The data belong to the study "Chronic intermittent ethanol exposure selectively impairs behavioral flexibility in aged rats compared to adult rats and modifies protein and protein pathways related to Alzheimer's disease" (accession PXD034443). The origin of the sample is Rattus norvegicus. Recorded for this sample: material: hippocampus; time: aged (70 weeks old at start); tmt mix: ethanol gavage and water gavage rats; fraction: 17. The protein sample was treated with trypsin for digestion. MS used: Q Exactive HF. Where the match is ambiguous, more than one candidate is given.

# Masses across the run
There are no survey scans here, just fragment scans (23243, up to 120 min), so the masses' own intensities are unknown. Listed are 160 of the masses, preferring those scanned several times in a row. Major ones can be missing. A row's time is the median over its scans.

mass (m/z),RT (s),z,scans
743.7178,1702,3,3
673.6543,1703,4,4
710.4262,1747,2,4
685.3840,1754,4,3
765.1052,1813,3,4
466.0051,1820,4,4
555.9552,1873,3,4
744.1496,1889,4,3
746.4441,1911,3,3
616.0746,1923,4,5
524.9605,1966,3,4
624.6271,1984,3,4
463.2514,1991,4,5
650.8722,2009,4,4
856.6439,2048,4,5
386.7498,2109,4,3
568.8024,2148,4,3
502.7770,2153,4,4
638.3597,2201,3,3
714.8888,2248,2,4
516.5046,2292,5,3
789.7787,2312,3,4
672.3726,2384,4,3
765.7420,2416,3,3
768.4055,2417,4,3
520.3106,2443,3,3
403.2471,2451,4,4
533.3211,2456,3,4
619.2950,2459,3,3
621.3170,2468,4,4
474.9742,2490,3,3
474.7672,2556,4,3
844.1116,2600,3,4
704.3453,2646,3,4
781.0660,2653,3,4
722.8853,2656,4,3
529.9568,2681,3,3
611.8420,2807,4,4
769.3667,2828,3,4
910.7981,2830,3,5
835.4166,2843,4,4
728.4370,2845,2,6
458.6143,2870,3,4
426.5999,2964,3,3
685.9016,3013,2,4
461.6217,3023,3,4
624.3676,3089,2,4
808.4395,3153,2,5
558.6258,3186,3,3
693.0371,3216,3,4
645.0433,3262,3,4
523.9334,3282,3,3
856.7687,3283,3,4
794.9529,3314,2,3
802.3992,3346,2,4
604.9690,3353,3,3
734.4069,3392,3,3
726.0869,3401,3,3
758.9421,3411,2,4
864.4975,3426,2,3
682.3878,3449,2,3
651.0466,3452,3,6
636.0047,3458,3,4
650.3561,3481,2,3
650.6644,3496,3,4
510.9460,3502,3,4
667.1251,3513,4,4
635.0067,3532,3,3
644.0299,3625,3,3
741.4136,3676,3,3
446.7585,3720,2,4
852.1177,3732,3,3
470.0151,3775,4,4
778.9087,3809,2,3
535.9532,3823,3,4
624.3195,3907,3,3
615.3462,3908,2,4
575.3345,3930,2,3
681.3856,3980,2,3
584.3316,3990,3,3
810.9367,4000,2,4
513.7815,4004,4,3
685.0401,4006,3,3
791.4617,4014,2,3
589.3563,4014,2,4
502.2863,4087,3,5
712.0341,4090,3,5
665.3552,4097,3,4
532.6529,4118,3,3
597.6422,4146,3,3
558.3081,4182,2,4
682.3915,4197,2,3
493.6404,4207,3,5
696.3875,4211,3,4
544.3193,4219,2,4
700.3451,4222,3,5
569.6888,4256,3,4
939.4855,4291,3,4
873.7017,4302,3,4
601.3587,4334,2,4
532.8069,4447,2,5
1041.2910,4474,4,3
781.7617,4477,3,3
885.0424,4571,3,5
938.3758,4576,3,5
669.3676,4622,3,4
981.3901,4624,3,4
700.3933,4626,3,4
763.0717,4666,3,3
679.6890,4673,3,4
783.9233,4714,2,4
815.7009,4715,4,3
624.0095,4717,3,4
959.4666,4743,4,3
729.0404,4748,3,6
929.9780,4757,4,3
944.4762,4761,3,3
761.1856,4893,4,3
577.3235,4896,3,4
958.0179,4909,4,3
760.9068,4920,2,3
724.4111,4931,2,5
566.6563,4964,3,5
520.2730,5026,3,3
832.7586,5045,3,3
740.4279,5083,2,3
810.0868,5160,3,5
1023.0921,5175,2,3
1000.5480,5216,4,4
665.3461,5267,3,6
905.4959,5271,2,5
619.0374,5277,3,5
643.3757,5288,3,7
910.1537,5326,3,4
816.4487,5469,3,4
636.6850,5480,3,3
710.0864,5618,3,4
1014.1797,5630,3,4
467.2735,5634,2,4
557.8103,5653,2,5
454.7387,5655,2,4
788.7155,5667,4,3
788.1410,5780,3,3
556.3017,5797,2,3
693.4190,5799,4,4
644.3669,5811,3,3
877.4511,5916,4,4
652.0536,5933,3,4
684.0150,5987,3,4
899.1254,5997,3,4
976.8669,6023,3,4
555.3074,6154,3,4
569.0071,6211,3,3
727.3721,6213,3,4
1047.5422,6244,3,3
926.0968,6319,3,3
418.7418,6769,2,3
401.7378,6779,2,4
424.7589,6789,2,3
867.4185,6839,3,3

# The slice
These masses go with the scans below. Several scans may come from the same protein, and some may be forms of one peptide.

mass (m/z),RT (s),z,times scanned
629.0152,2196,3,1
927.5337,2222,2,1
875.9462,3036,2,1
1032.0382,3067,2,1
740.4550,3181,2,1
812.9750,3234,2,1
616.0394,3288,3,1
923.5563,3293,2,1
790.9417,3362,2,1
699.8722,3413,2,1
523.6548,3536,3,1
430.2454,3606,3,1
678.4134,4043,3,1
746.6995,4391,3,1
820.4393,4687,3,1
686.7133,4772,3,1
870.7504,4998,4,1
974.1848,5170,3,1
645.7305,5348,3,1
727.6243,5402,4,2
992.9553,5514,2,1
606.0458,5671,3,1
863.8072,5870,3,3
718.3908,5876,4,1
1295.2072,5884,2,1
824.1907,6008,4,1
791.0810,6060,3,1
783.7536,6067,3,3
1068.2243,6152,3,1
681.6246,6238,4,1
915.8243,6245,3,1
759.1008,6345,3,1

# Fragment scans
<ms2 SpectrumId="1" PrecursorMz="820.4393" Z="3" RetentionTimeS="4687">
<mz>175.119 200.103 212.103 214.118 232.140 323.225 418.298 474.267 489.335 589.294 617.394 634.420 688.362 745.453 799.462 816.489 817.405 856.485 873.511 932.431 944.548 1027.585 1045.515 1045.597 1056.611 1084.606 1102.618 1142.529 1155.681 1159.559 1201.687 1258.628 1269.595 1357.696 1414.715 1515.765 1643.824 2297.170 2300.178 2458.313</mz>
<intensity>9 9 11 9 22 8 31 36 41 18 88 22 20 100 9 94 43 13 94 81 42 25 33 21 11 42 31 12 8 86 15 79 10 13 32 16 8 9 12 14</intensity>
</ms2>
Potential peptides:
- [+304.2071]-LAQQAGATGVVNIDEVDLEGR [confident, 99%]
Peaks accounted for:
mz,ion
175.119,y1
200.103,internal AQ
214.118,internal VN
232.140,y2
418.298,b1
474.267,y4
489.335,b2
589.294,y5
617.394,b3
688.362,y6
745.453,b4
799.462,b5-NH3
816.489,b5
817.405,y7
856.485,b6-NH3
873.511,b6
932.431,y8
944.548,b7
1027.585,b8-H2O
1045.515,y9
1045.597,b8
1084.606,b9-H2O
1102.618,b9
1142.529,y10-NH3
1159.559,y10
1201.687,b10
1258.628,y11
1357.696,y12
1414.715,y13
1515.765,y14
1643.824,y16

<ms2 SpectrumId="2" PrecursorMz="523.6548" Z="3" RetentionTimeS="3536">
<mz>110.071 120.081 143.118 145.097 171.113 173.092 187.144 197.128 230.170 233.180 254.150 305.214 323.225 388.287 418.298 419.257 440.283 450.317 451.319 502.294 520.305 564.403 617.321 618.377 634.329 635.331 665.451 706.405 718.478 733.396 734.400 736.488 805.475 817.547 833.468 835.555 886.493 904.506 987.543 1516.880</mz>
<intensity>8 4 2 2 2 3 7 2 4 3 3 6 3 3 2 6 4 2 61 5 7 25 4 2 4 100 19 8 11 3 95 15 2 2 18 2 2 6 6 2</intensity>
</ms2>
Potential peptides:
- [+304.2071]-NTDVVATLK[+304.2071] [confident, 99%]
Peaks accounted for:
mz,ion
143.118,internal VA-CO
145.097,internal AT-CO
171.113,internal VA
173.092,internal AT
305.214,tag ion
419.257,b1
451.319,y1
502.294,b2-H2O
520.305,b2
564.403,y2
617.321,b3-H2O
635.331,b3
665.451,y3
706.405,a4
718.478,y4-H2O
734.400,b4
736.488,y4
805.475,a5
817.547,y5-H2O
833.468,b5
835.555,y5
886.493,b6-H2O
904.506,b6
987.543,b7-H2O

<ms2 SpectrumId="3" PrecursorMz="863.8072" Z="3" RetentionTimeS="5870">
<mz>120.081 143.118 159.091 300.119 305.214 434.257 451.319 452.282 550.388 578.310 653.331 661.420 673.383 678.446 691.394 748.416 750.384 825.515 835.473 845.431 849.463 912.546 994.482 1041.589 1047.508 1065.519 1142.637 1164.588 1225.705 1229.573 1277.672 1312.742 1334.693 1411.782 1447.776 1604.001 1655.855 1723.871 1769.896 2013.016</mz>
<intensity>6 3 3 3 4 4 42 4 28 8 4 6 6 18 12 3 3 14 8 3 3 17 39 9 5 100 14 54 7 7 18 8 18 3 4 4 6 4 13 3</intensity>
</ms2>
Potential peptides:
- [+304.2071]-EGSIGDMAVLGITESFQVK[+304.2071] [confident, 99%]
Peaks accounted for:
mz,ion
120.081,imm F
305.214,tag ion
434.257,b1
451.319,y1
550.388,y2
578.310,b3
661.420,y3-NH3
673.383,b4-H2O
678.446,y3
691.394,b4
748.416,b5
825.515,y4
845.431,b6-H2O
912.546,y5
994.482,b7
1041.589,y6
1047.508,b8-H2O
1065.519,b8
1142.637,y7
1164.588,b9
1277.672,b10
1312.742,y9
1334.693,b11
1447.776,b12

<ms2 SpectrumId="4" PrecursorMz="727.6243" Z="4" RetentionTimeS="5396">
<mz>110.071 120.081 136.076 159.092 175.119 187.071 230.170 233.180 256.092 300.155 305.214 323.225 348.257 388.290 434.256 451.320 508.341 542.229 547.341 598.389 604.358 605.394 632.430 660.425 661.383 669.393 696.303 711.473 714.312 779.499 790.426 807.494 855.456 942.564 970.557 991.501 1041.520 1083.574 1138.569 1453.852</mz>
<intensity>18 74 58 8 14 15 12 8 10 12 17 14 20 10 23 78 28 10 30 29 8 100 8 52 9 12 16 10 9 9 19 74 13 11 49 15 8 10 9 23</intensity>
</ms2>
Potential peptides:
- [+304.2071]-ELLFYPPSMEATVSGESC[+57.0215]PGK[+304.2071] [probable, 90%]
Peaks accounted for:
mz,ion
120.081,imm F
136.076,imm Y
187.071,internal GE
305.214,tag ion
434.256,b1
451.320,y1
508.341,y2
542.229,internal PPSME
547.341,b2
605.394,y3
632.430,a3
660.425,b3
779.499,a4
807.494,b4
942.564,a5
970.557,b5

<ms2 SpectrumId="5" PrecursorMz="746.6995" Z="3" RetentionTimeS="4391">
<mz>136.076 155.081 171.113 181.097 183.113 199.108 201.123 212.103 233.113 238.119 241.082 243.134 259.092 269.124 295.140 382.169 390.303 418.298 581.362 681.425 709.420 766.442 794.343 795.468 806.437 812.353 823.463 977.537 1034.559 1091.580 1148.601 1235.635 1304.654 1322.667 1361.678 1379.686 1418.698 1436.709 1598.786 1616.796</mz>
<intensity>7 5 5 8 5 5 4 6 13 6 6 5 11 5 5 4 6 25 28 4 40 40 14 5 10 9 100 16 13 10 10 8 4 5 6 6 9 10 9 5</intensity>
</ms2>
Potential peptides:
- [+304.2071]-LYQGGPGGGGSSGGPTIEEVD [confident, 99%]
Peaks accounted for:
mz,ion
136.076,imm Y
155.081,internal GP
171.113,internal PT-CO
181.097,internal PT-H2O
199.108,internal PT
212.103,internal GGP
233.113,y2
241.082,internal EE-H2O
243.134,internal IE
259.092,internal EE
269.124,internal GGPG
390.303,a1
418.298,b1
581.362,b2
681.425,a3
709.420,b3
766.442,b4
795.468,a5
806.437,b5-NH3
823.463,b5
977.537,b7
1034.559,b8
1091.580,b9
1148.601,b10
1235.635,b11
1304.654,b12-H2O
1322.667,b12
1361.678,b13-H2O
1379.686,b13
1418.698,b14-H2O
1436.709,b14
1616.796,b16-H2O

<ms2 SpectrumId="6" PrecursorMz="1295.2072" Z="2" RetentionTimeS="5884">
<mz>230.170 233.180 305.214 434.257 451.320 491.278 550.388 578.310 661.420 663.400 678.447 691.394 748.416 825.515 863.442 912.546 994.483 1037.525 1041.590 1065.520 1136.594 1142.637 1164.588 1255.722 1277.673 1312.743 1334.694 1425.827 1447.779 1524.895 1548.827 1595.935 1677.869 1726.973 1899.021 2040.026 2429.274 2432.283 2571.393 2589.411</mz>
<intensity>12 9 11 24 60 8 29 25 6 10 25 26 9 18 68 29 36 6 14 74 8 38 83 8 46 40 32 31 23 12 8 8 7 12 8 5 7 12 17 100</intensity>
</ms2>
Same neutral mass as scan 3, in a different charge state and at about the same time. The peaks in common include that scan's y1, y2, y3, y4, y5, y6, y7 and y9.
Potential peptides:
- [+304.2071]-EGSIGDMAVLGITESFQVK[+304.2071] [confident, 99%]
Peaks accounted for:
mz,ion
305.214,tag ion
434.257,b1
451.320,y1
491.278,b2
550.388,y2
578.310,b3
661.420,y3-NH3
663.400,a4
678.447,y3
691.394,b4
748.416,b5
825.515,y4
863.442,b6
912.546,y5
994.483,b7
1037.525,a8
1041.590,y6
1065.520,b8
1136.594,a9
1142.637,y7
1164.588,b9
1255.722,y8
1277.673,b10
1312.743,y9
1334.694,b11
1425.827,y10
1447.779,b12
1524.895,y11
1548.827,b13
1595.935,y12
1677.869,b14
1726.973,y13
1899.021,y15
2040.026,b17
2589.411,parent

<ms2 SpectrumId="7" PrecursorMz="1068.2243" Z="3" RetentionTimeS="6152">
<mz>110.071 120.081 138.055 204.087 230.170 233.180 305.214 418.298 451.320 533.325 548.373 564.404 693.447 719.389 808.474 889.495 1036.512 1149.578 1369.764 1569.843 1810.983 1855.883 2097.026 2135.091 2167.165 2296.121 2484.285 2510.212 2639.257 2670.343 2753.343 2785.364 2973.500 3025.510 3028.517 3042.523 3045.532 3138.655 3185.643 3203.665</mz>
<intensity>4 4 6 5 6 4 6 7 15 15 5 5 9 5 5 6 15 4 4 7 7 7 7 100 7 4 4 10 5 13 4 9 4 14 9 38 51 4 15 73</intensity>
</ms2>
Potential peptides:
- [+304.2071]-LDGETTDLQDQIAELQAQVDELK[+304.2071] and a sodium ion in place of a proton (+21.982 Da), position not fixed by the fragments [probable, 90%]
Peaks accounted for:
mz,ion
305.214,tag ion
418.298,b1
451.320,y1
533.325,b2
564.404,y2
693.447,y3
719.389,b4
808.474,y4
1036.512,b7
1569.843,y11
1810.983,y13
1855.883,b14
2097.026,b16
2167.165,y16
2296.121,b18
2484.285,y19
2510.212,b20
2639.257,b21
2670.343,y21
2785.364,y22

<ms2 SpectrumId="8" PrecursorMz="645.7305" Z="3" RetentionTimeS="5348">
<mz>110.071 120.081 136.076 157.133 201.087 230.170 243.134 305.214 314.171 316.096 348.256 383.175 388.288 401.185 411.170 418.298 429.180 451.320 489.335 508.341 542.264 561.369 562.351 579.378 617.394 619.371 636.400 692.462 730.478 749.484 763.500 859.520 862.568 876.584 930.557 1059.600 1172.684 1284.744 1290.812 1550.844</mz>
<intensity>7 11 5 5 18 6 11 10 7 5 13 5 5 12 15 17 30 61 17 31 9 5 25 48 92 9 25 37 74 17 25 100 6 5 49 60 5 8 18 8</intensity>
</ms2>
Potential peptides:
- [+304.2071]-IAQLEAELALQK[+304.2071] [confident, 99%]
Peaks accounted for:
mz,ion
201.087,internal EA
243.134,internal LE
305.214,tag ion
314.171,internal LEA
418.298,b1
451.320,y1
489.335,b2
561.369,y2-H2O
562.351,y2-NH3
579.378,y2
617.394,b3
692.462,y3
730.478,b4
763.500,y4
859.520,b5
876.584,y5
930.557,b6
1059.600,b7
1172.684,b8

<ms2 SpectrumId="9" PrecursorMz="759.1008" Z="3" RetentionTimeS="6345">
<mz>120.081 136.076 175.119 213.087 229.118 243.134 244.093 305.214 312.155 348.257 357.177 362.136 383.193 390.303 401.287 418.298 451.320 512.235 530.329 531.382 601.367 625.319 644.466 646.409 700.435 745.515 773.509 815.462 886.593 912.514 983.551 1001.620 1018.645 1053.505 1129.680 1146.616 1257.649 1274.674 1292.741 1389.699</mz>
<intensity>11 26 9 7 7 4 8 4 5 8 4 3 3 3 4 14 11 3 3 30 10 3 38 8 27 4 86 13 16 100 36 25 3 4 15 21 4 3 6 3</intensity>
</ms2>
Potential peptides:
- [+304.2071]-LLLELDQYAPDVAELIR [confident, 99%]
Peaks accounted for:
mz,ion
136.076,imm Y
175.119,y1
213.087,internal PD
229.118,internal LD
243.134,internal LE
244.093,internal DQ
305.214,tag ion
312.155,internal PDV
357.177,internal LDQ
383.193,internal APDV
390.303,a1
401.287,y3
418.298,b1
512.235,internal PDVAE
530.329,y4
531.382,b2
601.367,y5
625.319,internal PDVAEL
644.466,b3
700.435,y6
745.515,a4
773.509,b4
815.462,y7
886.593,b5
912.514,y8
983.551,y9
1001.620,b6
1129.680,b7
1146.616,y10
1257.649,y11-NH3
1274.674,y11
1292.741,b8
1389.699,y12

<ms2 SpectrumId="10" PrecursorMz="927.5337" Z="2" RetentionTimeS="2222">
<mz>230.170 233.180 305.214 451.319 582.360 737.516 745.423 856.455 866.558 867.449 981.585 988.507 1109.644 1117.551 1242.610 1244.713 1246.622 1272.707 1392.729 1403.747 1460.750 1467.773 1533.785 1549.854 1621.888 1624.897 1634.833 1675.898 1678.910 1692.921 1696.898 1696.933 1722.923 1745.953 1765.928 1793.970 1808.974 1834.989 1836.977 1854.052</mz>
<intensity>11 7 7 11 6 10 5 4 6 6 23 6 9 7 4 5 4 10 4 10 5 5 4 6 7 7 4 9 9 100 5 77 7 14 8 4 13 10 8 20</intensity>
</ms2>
Potential peptides:
- [+304.2071]-K[+304.2071]EDQYMK[+304.2071] [confident, 99%]
Peaks accounted for:
mz,ion
305.214,tag ion
451.319,y1
582.360,y2
737.516,b1
745.423,y3
856.455,y4-NH3
866.558,b2
981.585,b3
988.507,y5
1109.644,b4
1117.551,y6
1244.713,a5
1272.707,b5
1403.747,b6
1854.052,parent

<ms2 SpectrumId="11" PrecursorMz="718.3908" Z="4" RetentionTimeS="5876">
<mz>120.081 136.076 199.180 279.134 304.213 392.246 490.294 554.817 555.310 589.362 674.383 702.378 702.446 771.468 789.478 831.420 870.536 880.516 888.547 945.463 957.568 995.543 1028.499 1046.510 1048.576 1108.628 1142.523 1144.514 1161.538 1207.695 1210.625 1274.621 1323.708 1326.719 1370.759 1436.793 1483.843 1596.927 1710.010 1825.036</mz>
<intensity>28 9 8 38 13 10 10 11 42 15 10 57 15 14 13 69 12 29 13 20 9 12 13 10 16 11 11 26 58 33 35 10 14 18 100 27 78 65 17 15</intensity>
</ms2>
Potential peptides:
- [+304.2071]-SYFENTDILIYVIDSADRK[+304.2071] [confident, 99%]
Peaks accounted for:
mz,ion
120.081,imm F
136.076,imm Y
304.213,y2^2
392.246,b1
554.817,y7^2
555.310,b2
674.383,a3
702.378,b3
831.420,b4
880.516,y5
945.463,b5
995.543,y6
1028.499,b6-H2O
1046.510,b6
1108.628,y7
1144.514,b7-NH3
1161.538,b7
1207.695,y8
1210.625,b18^2
1274.621,b8
1370.759,y9
1483.843,y10
1596.927,y11
1710.010,y12
1825.036,y13

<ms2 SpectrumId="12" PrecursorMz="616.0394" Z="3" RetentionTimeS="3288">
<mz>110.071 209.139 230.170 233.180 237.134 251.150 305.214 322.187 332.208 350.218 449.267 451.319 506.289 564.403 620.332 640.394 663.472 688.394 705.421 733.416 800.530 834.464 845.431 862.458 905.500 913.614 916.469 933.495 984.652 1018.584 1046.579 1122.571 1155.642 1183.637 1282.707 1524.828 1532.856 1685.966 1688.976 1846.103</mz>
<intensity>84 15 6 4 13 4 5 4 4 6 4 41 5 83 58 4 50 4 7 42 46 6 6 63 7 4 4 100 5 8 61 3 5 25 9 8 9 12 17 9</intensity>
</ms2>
Potential peptides:
- [+304.2071]-GSGNLEAIHVIK[+304.2071] [confident, 99%]
Peaks accounted for:
mz,ion
110.071,imm H
209.139,internal HV-CO
237.134,internal HV
251.150,internal IH
305.214,tag ion
322.187,internal AIH
350.218,internal IHV
449.267,b2
451.319,y1
506.289,b3
564.403,y2
620.332,b4
663.472,y3
705.421,a5
733.416,b5
800.530,y4
834.464,a6
845.431,b6-NH3
862.458,b6
905.500,a7
913.614,y5
916.469,b7-NH3
933.495,b7
984.652,y6
1018.584,a8
1046.579,b8
1155.642,a9
1183.637,b9
1282.707,b10
1846.103,parent

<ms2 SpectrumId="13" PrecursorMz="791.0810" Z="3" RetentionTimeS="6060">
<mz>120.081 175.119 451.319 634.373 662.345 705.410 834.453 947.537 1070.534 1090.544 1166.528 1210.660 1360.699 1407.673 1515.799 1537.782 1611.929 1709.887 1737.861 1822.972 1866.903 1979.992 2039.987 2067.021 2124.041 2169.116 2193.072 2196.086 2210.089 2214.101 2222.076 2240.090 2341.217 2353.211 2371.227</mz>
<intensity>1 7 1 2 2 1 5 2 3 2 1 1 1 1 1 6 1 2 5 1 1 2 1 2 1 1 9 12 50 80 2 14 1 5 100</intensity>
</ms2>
Potential peptides: unassigned

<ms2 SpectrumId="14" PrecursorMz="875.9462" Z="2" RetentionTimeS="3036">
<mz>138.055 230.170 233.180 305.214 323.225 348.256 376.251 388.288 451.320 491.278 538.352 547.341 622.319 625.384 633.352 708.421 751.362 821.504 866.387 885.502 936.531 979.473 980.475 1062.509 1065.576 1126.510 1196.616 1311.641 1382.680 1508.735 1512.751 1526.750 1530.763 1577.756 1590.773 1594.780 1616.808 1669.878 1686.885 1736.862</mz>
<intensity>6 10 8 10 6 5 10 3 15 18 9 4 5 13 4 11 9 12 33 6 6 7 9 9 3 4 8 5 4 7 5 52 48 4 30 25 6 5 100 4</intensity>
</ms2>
Potential peptides:
- [+304.2071]-ADMEDLM[+15.9949]SSK[+304.2071] [confident, 99%]
Peaks accounted for:
mz,ion
305.214,tag ion
348.256,a1
376.251,b1
451.320,y1
491.278,b2
538.352,y2
622.319,b3
625.384,y3
708.421,y4-CH4SO
751.362,b4
821.504,y5-CH4SO
866.387,b5
885.502,y5
936.531,y6-CH4SO
979.473,b6
1062.509,b7-CH4SO
1065.576,y7-CH4SO
1126.510,b7
1196.616,y8-CH4SO
1311.641,y9-CH4SO

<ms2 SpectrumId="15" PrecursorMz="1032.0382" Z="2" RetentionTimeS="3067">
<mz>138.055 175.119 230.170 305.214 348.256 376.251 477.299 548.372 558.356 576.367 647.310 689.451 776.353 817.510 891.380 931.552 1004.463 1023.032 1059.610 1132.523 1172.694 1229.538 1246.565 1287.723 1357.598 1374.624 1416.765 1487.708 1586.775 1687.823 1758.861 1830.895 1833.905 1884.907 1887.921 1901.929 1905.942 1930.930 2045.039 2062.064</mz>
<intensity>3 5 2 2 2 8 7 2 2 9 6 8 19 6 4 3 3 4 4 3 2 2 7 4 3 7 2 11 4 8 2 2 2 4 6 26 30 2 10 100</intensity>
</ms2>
Potential peptides:
- [+304.2071]-ATVLQNQLDESQQER [confident, 99%]
Peaks accounted for:
mz,ion
175.119,y1
305.214,tag ion
348.256,a1
376.251,b1
477.299,b2
548.372,a3
558.356,b3-H2O
576.367,b3
647.310,y5
689.451,b4
776.353,y6
817.510,b5
891.380,y7
931.552,b6
1004.463,y8
1023.032,parent-H2O^2
1059.610,b7
1132.523,y9
1172.694,b8
1229.538,y10-NH3
1246.565,y10
1287.723,b9
1357.598,y11-NH3
1374.624,y11
1416.765,b10
1487.708,y12
1586.775,y13
1687.823,y14

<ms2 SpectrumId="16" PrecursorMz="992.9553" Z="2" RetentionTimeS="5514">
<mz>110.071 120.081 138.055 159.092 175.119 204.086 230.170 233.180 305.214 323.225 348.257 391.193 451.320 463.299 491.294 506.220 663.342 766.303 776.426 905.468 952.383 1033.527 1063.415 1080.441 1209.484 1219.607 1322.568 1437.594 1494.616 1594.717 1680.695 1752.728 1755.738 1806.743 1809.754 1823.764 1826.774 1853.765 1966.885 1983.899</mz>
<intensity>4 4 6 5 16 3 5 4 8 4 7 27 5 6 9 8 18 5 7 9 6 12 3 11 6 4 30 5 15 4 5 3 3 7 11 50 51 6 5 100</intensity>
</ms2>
Potential peptides:
- [+304.2071]-WGDIEQWMEDSER [confident, 99%]
Peaks accounted for:
mz,ion
159.092,imm W
175.119,y1
305.214,tag ion
391.193,y3
463.299,a1
491.294,b1
506.220,y4
663.342,b3
766.303,y6
776.426,b4
905.468,b5
952.383,y7
1033.527,b6
1063.415,y8-NH3
1080.441,y8
1209.484,y9
1219.607,b7
1322.568,y10
1437.594,y11
1494.616,y12
1594.717,b10

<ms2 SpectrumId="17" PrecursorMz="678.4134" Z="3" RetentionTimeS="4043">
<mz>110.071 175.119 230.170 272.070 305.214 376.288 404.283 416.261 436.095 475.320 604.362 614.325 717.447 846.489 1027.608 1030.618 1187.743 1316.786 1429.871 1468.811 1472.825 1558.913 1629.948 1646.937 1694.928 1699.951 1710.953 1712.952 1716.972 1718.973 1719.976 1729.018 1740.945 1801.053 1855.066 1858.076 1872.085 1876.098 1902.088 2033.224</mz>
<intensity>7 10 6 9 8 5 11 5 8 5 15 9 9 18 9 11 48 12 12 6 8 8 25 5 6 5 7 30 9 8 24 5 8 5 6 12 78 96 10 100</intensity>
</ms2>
Potential peptides:
- [+304.2071]-VAELEPLK[+304.2071]EQLR [confident, 99%]
Peaks accounted for:
mz,ion
175.119,y1
305.214,tag ion
376.288,a1
404.283,b1
416.261,y3
475.320,b2
604.362,b3
717.447,b4
846.489,b5
1187.743,y7
1316.786,y8
1429.871,y9
1558.913,y10
1629.948,y11
2033.224,parent

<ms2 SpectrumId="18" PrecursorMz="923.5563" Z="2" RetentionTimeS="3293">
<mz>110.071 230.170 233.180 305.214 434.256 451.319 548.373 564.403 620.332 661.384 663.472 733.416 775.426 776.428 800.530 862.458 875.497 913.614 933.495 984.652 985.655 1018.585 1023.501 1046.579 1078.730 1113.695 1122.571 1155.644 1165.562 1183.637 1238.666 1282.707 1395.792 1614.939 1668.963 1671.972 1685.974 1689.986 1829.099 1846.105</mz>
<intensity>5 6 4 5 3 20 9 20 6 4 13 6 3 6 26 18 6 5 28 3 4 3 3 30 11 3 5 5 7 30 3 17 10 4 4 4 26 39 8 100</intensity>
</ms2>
The same neutral mass as scan 12, at another charge and at about the same time. The peaks in common include that scan's b9, b10, y1, y2, y3, y4, y5 and y6.
Potential peptides:
- [+304.2071]-GSGNLEAIHVIK[+304.2071] [confident, 99%]
Peaks accounted for:
mz,ion
110.071,imm H
305.214,tag ion
451.319,y1
564.403,y2
620.332,b4
663.472,y3
733.416,b5
800.530,y4
862.458,b6
913.614,y5
933.495,b7
984.652,y6
985.655,y6 M+1
1018.585,a8
1046.579,b8
1113.695,y7
1155.644,a9
1183.637,b9
1282.707,b10
1395.792,b11
1846.105,parent

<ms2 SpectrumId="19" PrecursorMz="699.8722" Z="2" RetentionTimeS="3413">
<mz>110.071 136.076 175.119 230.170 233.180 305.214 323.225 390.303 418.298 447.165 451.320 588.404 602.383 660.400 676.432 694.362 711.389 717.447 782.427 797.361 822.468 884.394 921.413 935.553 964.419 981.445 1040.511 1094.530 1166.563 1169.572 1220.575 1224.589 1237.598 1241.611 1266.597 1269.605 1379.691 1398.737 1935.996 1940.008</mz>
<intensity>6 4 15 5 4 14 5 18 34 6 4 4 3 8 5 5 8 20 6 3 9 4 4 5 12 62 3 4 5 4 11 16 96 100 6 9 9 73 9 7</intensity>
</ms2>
Potential peptides:
- [+304.2071]-LPSYGLC[+57.0215]ER [confident, 99%]
Peaks accounted for:
mz,ion
136.076,imm Y
175.119,y1
305.214,tag ion
390.303,a1
418.298,b1
447.165,y3-NH3
602.383,b3
797.361,y6
822.468,b5
884.394,y7
935.553,b6
964.419,y8-NH3
981.445,y8
1398.737,parent

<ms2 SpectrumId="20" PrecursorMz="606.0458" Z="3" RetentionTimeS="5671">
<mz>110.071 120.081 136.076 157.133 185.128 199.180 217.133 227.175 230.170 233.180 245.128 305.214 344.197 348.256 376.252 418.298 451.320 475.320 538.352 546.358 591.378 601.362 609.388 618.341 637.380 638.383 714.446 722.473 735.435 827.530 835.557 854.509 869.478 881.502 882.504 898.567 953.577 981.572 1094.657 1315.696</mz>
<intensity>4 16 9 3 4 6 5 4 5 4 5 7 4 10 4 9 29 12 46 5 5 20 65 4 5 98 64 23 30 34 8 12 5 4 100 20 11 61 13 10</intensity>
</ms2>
Potential peptides:
- [+304.2071]-LGYPFVIIASK[+304.2071] [confident, 99%]
Peaks accounted for:
mz,ion
120.081,imm F
136.076,imm Y
157.133,internal IA-CO
185.128,internal IA
199.180,internal II-CO
217.133,internal PF-CO
227.175,internal II
245.128,internal PF
305.214,tag ion
344.197,internal PFV
418.298,b1
451.320,y1
475.320,b2
538.352,y2
591.378,y3-H2O
609.388,y3
638.383,b3
722.473,y4
735.435,b4
835.557,y5
854.509,a5
882.504,b5
953.577,a6
981.572,b6
1094.657,b7

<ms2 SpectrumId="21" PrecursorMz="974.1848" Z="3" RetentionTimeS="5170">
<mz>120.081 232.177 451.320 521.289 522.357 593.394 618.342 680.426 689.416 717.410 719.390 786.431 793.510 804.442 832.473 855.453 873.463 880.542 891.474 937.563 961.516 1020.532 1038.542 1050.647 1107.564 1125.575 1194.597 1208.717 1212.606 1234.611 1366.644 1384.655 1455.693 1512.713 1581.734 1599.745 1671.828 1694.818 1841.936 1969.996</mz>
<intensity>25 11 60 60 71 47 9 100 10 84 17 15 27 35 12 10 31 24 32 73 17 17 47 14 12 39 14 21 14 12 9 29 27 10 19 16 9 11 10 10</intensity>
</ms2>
Potential peptides:
- [+304.2071]-TDPVSSFSSGDAGSLGTLGSLSAAK[+304.2071] [confident, 99%]
Peaks accounted for:
mz,ion
120.081,imm F
451.320,y1
521.289,b2
522.357,y2
593.394,y3
618.342,b3
680.426,y4
689.416,a4
717.410,b4
786.431,b5-H2O
793.510,y5
804.442,b5
873.463,b6-H2O
880.542,y6
891.474,b6
937.563,y7
1020.532,b7-H2O
1038.542,b7
1050.647,y8
1107.564,b8-H2O
1125.575,b8
1194.597,b9-H2O
1208.717,y10
1212.606,b9
1366.644,b11-H2O
1384.655,b11
1455.693,b12
1512.713,b13
1581.734,b14-H2O
1599.745,b14
1694.818,b15-H2O

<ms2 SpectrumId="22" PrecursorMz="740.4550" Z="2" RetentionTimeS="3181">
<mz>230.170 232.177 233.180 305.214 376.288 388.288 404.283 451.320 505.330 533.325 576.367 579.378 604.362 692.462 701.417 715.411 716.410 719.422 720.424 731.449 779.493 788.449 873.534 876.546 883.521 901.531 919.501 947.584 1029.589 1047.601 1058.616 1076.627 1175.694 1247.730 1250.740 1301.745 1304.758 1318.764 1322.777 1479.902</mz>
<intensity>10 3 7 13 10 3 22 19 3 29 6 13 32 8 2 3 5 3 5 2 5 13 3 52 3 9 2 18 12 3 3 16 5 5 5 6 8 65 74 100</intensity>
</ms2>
Potential peptides:
- [+304.2071]-VEAPSLQK[+304.2071] [confident, 99%]
Peaks accounted for:
mz,ion
305.214,tag ion
376.288,a1
404.283,b1
451.320,y1
505.330,a2
533.325,b2
576.367,a3
579.378,y2
604.362,b3
692.462,y3
701.417,b4
731.449,parent-H2O^2
779.493,y4
788.449,b5
873.534,a6
876.546,y5
883.521,b6-H2O
901.531,b6
947.584,y6
1029.589,b7
1058.616,y7-H2O
1076.627,y7
1479.902,parent

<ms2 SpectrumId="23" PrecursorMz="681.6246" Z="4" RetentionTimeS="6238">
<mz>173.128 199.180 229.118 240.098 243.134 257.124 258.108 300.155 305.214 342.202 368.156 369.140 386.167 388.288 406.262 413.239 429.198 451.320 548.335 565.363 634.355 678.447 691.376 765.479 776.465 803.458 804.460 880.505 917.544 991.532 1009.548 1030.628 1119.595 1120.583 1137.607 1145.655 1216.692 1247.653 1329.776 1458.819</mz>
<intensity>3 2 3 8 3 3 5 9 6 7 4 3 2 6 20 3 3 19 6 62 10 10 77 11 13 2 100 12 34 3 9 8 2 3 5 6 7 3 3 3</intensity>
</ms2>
Potential peptides:
- [+304.2071]-TPMGIILDALEQQEDSINK[+304.2071] [confident, 99%]
Peaks accounted for:
mz,ion
229.118,internal LD
240.098,internal EQ-H2O
243.134,internal LE
257.124,internal QQ
258.108,internal EQ
300.155,internal LDA
305.214,tag ion
342.202,internal ILD
368.156,internal EQQ-H2O
386.167,internal EQQ
406.262,b1
413.239,internal ILDA
429.198,internal DALE
451.320,y1
548.335,y2-NH3
565.363,y2
634.355,b3
678.447,y3
691.376,b4
765.479,y4
776.465,a5
804.460,b5
880.505,y5
917.544,b6
991.532,y6-H2O
1009.548,y6
1030.628,b7
1119.595,y7-H2O
1120.583,y7-NH3
1137.607,y7
1145.655,b8
1216.692,b9
1247.653,y8-H2O
1329.776,b10
1458.819,b11

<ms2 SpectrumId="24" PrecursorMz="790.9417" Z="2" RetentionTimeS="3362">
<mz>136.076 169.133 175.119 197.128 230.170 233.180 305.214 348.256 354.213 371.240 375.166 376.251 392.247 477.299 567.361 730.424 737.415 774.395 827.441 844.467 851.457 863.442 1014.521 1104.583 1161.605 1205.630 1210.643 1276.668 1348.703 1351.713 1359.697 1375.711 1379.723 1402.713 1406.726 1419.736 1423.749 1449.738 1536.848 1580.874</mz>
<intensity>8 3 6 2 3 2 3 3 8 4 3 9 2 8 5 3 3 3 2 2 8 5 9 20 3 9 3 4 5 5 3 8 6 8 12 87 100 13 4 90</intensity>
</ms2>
Potential peptides:
- [+304.2071]-ATPYNYPVPVR [confident, 99%]
Peaks accounted for:
mz,ion
136.076,imm Y
175.119,y1
305.214,tag ion
348.256,a1
354.213,y3-NH3
371.240,y3
375.166,internal PYN
376.251,b1
477.299,b2
567.361,y5
730.424,y6
737.415,b4
827.441,y7-NH3
844.467,y7
851.457,b5
1014.521,b6
1104.583,y9
1205.630,y10
1210.643,b8
1580.874,parent

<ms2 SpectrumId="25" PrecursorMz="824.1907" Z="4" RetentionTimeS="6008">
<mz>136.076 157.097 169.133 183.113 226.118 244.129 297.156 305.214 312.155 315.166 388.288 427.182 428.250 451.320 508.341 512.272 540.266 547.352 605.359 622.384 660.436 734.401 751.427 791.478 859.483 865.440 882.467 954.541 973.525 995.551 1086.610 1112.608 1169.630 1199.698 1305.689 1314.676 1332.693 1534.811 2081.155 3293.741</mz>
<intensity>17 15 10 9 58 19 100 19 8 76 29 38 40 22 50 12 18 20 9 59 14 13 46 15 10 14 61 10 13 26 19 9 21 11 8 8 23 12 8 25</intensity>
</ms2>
Potential peptides: no peptide assigned

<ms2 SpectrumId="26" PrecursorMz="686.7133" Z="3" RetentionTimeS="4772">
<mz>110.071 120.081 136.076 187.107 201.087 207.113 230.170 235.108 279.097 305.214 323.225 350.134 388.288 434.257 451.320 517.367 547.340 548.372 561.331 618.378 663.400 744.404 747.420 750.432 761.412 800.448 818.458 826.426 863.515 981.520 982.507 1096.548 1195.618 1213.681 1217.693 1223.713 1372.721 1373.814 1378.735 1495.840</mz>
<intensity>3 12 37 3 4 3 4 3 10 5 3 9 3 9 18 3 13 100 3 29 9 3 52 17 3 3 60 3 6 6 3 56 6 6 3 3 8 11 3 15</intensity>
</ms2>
Potential peptides:
- [+304.2071]-EIAEAYDVLSDPK[+304.2071] [confident, 99%]
Peaks accounted for:
mz,ion
136.076,imm Y
201.087,internal AE
207.113,internal AY-CO
235.108,internal AY
279.097,internal YD
305.214,tag ion
350.134,internal AYD
434.257,b1
451.320,y1
547.340,b2
548.372,y2
618.378,b3
663.400,y3
747.420,b4
750.432,y4
800.448,b5-H2O
818.458,b5
863.515,y5
981.520,b6
1096.548,b7
1195.618,b8

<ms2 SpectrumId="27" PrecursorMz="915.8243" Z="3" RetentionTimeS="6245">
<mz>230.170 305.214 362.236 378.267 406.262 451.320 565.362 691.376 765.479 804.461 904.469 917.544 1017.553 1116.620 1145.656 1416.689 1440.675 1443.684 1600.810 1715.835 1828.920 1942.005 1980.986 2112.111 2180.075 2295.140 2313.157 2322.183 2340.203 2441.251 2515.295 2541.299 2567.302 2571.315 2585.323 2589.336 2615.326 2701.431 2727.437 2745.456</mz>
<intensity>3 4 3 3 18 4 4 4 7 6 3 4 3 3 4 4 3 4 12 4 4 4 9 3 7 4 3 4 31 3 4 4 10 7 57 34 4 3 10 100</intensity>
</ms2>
Relative to scan 23, the neutral mass is about 21.98 Da heavier. Recurring here: scan 23's b1, b4, b5, b6, b8, y1, y2 and y4.
Potential peptides:
- [+304.2071]-TPMGIILDALEQQEDSINK[+304.2071] and a sodium ion in place of a proton (+21.982 Da), position not fixed by the fragments [probable, 90%]
Peaks accounted for:
mz,ion
305.214,tag ion
378.267,a1
406.262,b1
451.320,y1
565.362,y2
691.376,b4
765.479,y4
804.461,b5
917.544,b6
1145.656,b8
1416.689,y9
1600.810,y11
1715.835,y12
1828.920,y13
1942.005,y14
1980.986,b15
2112.111,y16
2295.140,b18
2322.183,y18-H2O
2340.203,y18
2745.456,parent

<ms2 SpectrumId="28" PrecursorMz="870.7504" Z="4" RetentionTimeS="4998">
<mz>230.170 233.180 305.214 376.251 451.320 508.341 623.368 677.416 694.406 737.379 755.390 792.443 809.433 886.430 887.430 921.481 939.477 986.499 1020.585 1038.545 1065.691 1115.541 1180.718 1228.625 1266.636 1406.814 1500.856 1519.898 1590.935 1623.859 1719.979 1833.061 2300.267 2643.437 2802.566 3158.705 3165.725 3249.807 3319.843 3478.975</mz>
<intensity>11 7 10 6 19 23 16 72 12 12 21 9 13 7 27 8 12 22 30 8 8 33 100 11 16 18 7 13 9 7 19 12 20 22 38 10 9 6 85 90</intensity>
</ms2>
Potential peptides:
- [+304.2071]-AGSLK[+304.2071]DPEIAELFFK[+304.2071]EDPEK[+304.2071] [confident, 99%]
Peaks accounted for:
mz,ion
305.214,tag ion
376.251,b1
451.320,y1
677.416,y3
792.443,y4
921.481,y5
1065.691,b5
1180.718,b6
1406.814,b8
1500.856,y7
1519.898,b9
1590.935,b10
1719.979,b11
1833.061,b12
2300.267,y14
Further peaks fit a co-eluting peptide: [+304.2071]-YDATMVEINPMVEDADGK[+304.2071]/3 at m/z 869.44, with y2 508.341, y3 623.368, y4 694.406, b4 755.390, y5 809.433, b5 886.430

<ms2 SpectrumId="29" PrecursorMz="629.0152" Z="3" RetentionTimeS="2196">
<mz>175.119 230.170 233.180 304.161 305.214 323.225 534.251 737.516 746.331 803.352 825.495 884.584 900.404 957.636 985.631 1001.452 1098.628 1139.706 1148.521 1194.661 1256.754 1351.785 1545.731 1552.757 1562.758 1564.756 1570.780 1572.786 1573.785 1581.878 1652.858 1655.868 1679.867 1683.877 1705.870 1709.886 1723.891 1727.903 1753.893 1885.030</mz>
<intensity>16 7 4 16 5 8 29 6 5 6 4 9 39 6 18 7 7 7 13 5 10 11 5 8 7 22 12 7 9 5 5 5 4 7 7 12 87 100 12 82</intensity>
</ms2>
Potential peptides:
- [+304.2071]-K[+304.2071]FTPGPDTEER [confident, 99%]
Peaks accounted for:
mz,ion
175.119,y1
304.161,y2
305.214,tag ion
534.251,y4
737.516,b1
746.331,y6
803.352,y7
884.584,b2
900.404,y8
957.636,a3
985.631,b3
1001.452,y9
1139.706,b5
1148.521,y10
1351.785,b7
1581.878,b9
1885.030,parent

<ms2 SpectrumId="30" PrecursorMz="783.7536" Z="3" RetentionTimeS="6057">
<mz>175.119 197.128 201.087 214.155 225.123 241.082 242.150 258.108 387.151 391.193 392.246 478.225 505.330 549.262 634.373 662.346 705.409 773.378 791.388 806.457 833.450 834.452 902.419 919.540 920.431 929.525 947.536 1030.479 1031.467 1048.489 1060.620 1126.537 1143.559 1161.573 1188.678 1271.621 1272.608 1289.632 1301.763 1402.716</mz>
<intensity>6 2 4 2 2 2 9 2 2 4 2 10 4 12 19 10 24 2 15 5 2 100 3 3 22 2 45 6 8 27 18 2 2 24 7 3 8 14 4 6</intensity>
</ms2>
Potential peptides:
- [+304.2071]-SLEAEILQLQEELASSER [confident, 99%]
Peaks accounted for:
mz,ion
175.119,y1
201.087,internal EA
214.155,internal LQ-CO
242.150,internal LQ
258.108,internal QE
387.151,internal QEE
391.193,y3
392.246,b1
478.225,y4
505.330,b2
549.262,y5
634.373,b3
662.346,y6
705.409,b4
773.378,y7-H2O
791.388,y7
806.457,a5
834.452,b5
902.419,y8-H2O
919.540,a6
920.431,y8
929.525,b6-H2O
947.536,b6
1030.479,y9-H2O
1031.467,y9-NH3
1048.489,y9
1060.620,b7
1143.559,y10-H2O
1161.573,y10
1188.678,b8
1271.621,y11-H2O
1272.608,y11-NH3
1289.632,y11
1301.763,b9
1402.716,y12

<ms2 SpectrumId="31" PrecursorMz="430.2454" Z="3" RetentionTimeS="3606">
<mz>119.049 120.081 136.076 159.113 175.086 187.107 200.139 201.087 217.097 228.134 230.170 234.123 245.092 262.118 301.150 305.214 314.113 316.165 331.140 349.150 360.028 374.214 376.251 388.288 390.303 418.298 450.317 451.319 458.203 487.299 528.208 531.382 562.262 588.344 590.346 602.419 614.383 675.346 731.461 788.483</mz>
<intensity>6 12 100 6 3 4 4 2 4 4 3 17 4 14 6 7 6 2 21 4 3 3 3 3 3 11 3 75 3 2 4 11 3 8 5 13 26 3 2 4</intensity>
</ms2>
Potential peptides:
- NFSVNLYK[+304.2071] [confident, 99%]
Peaks accounted for:
mz,ion
120.081,imm F
136.076,imm Y
159.113,internal SV-CO
187.107,internal SV
200.139,internal NL-CO
228.134,internal NL
234.123,a2
245.092,b2-NH3
262.118,b2
301.150,internal SVN
305.214,tag ion
331.140,b3-H2O
349.150,b3
451.319,y1
562.262,b5
614.383,y2
675.346,b6

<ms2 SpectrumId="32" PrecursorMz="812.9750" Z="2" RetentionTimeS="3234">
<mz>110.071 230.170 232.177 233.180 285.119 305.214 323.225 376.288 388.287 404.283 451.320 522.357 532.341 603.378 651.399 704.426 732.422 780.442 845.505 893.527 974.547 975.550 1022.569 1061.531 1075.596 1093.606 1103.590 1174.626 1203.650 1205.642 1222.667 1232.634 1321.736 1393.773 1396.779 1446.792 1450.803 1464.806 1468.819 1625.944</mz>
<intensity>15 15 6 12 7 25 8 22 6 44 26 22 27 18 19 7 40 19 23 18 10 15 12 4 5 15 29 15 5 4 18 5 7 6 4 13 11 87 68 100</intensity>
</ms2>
Potential peptides:
- [+304.2071]-VQAELEEAK[+304.2071] [confident, 99%]
Peaks accounted for:
mz,ion
305.214,tag ion
376.288,a1
404.283,b1
451.320,y1
522.357,y2
532.341,b2
603.378,b3
651.399,y3
704.426,a4
732.422,b4
780.442,y4
845.505,b5
893.527,y5
974.547,b6
1022.569,y6
1075.596,y7-H2O
1093.606,y7
1103.590,b7
1174.626,b8
1203.650,y8-H2O

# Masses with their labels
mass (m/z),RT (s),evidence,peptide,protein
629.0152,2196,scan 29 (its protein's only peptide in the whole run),[+304.2071]-K[+304.2071]FTPGPDTEER,Thtpa (rests on one peptide)
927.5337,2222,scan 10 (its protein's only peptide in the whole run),[+304.2071]-K[+304.2071]EDQYMK[+304.2071],Blvra (rests on one peptide)
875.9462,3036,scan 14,[+304.2071]-ADMEDLM[+15.9949]SSK[+304.2071],Myh10
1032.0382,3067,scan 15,[+304.2071]-ATVLQNQLDESQQER,Calcoco1
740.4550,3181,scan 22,[+304.2071]-VEAPSLQK[+304.2071],Gprin1
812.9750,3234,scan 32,[+304.2071]-VQAELEEAK[+304.2071],Lmnb2
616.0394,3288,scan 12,[+304.2071]-GSGNLEAIHVIK[+304.2071],Cct2
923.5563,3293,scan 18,[+304.2071]-GSGNLEAIHVIK[+304.2071],Cct2
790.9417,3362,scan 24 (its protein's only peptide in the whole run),[+304.2071]-ATPYNYPVPVR,Ndufa3 (rests on one peptide)
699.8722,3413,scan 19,[+304.2071]-LPSYGLC[+57.0215]ER,Calcoco1
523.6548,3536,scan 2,[+304.2071]-NTDVVATLK[+304.2071],Hdgfl2
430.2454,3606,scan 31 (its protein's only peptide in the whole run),NFSVNLYK[+304.2071],Samm50 (rests on one peptide)
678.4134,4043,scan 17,[+304.2071]-VAELEPLK[+304.2071]EQLR,Calcoco1
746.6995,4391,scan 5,[+304.2071]-LYQGGPGGGGSSGGPTIEEVD,Hspa2
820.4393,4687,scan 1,[+304.2071]-LAQQAGATGVVNIDEVDLEGR,Lmnb2
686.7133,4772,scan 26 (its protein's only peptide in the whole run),[+304.2071]-EIAEAYDVLSDPK[+304.2071],Dnajb5 (rests on one peptide)
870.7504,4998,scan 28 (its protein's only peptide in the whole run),[+304.2071]-AGSLK[+304.2071]DPEIAELFFK[+304.2071]EDPEK[+304.2071],Taok1 (rests on one peptide)
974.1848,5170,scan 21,[+304.2071]-TDPVSSFSSGDAGSLGTLGSLSAAK[+304.2071],Gprin1
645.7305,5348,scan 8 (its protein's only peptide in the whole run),[+304.2071]-IAQLEAELALQK[+304.2071],Wtap (rests on one peptide)
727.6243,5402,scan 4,[+304.2071]-ELLFYPPSMEATVSGESC[+57.0215]PGK[+304.2071],Nomo1
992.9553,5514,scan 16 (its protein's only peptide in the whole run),[+304.2071]-WGDIEQWMEDSER,Lrrfip1 (rests on one peptide)
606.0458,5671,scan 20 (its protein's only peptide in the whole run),[+304.2071]-LGYPFVIIASK[+304.2071],Pars2 (rests on one peptide)
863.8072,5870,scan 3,[+304.2071]-EGSIGDMAVLGITESFQVK[+304.2071],Cct2
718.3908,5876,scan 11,[+304.2071]-SYFENTDILIYVIDSADRK[+304.2071],Arl3
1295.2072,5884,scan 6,[+304.2071]-EGSIGDMAVLGITESFQVK[+304.2071],Cct2
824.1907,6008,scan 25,unknown,-
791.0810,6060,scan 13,unknown,-
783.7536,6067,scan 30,[+304.2071]-SLEAEILQLQEELASSER,Myh10
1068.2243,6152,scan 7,[+304.2071]-LDGETTDLQDQIAELQAQVDELK[+304.2071] with a sodium ion in place of a proton (+21.982 Da) (unlocalised),Myh10
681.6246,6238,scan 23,[+304.2071]-TPMGIILDALEQQEDSINK[+304.2071],Arl6ip5
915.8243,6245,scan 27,[+304.2071]-TPMGIILDALEQQEDSINK[+304.2071] with a sodium ion in place of a proton (+21.982 Da); the site is not settled,Arl6ip5
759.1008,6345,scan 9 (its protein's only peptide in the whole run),[+304.2071]-LLLELDQYAPDVAELIR,Pigu (rests on one peptide)

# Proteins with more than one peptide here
- Scans 1 and 32: 2 peptides of Lamin B2 (Lmnb2, A0A8I5ZMS1). These scans cover residues 120-128 and 460-480 of its 585 residues.
- Scans 3, 6, 12 and 18: 2 peptides of T-complex protein 1 subunit beta (Cct2, Q5XIM9). These scans cover residues 192-203 and 482-500 of its 535 residues.
- Scans 7, 14 and 30: 3 peptides of Myosin-10 (Myh10, Q9JLT0). These scans cover residues 1060-1082, 1511-1520 and 1684-1701 of its 1976 residues.
- Scans 15, 17 and 19: 3 peptides of Calcium-binding and coiled-coil domain-containing protein 1 (Calcoco1, Q66HR5). These scans cover residues 146-160, 335-346 and 549-557 of its 691 residues.
- Scans 21 and 22: 2 peptides of G protein-regulated inducer of neurite outgrowth 1 (Gprin1, A0A8I6AJM0). These scans cover residues 413-437 and 562-569 of its 914 residues.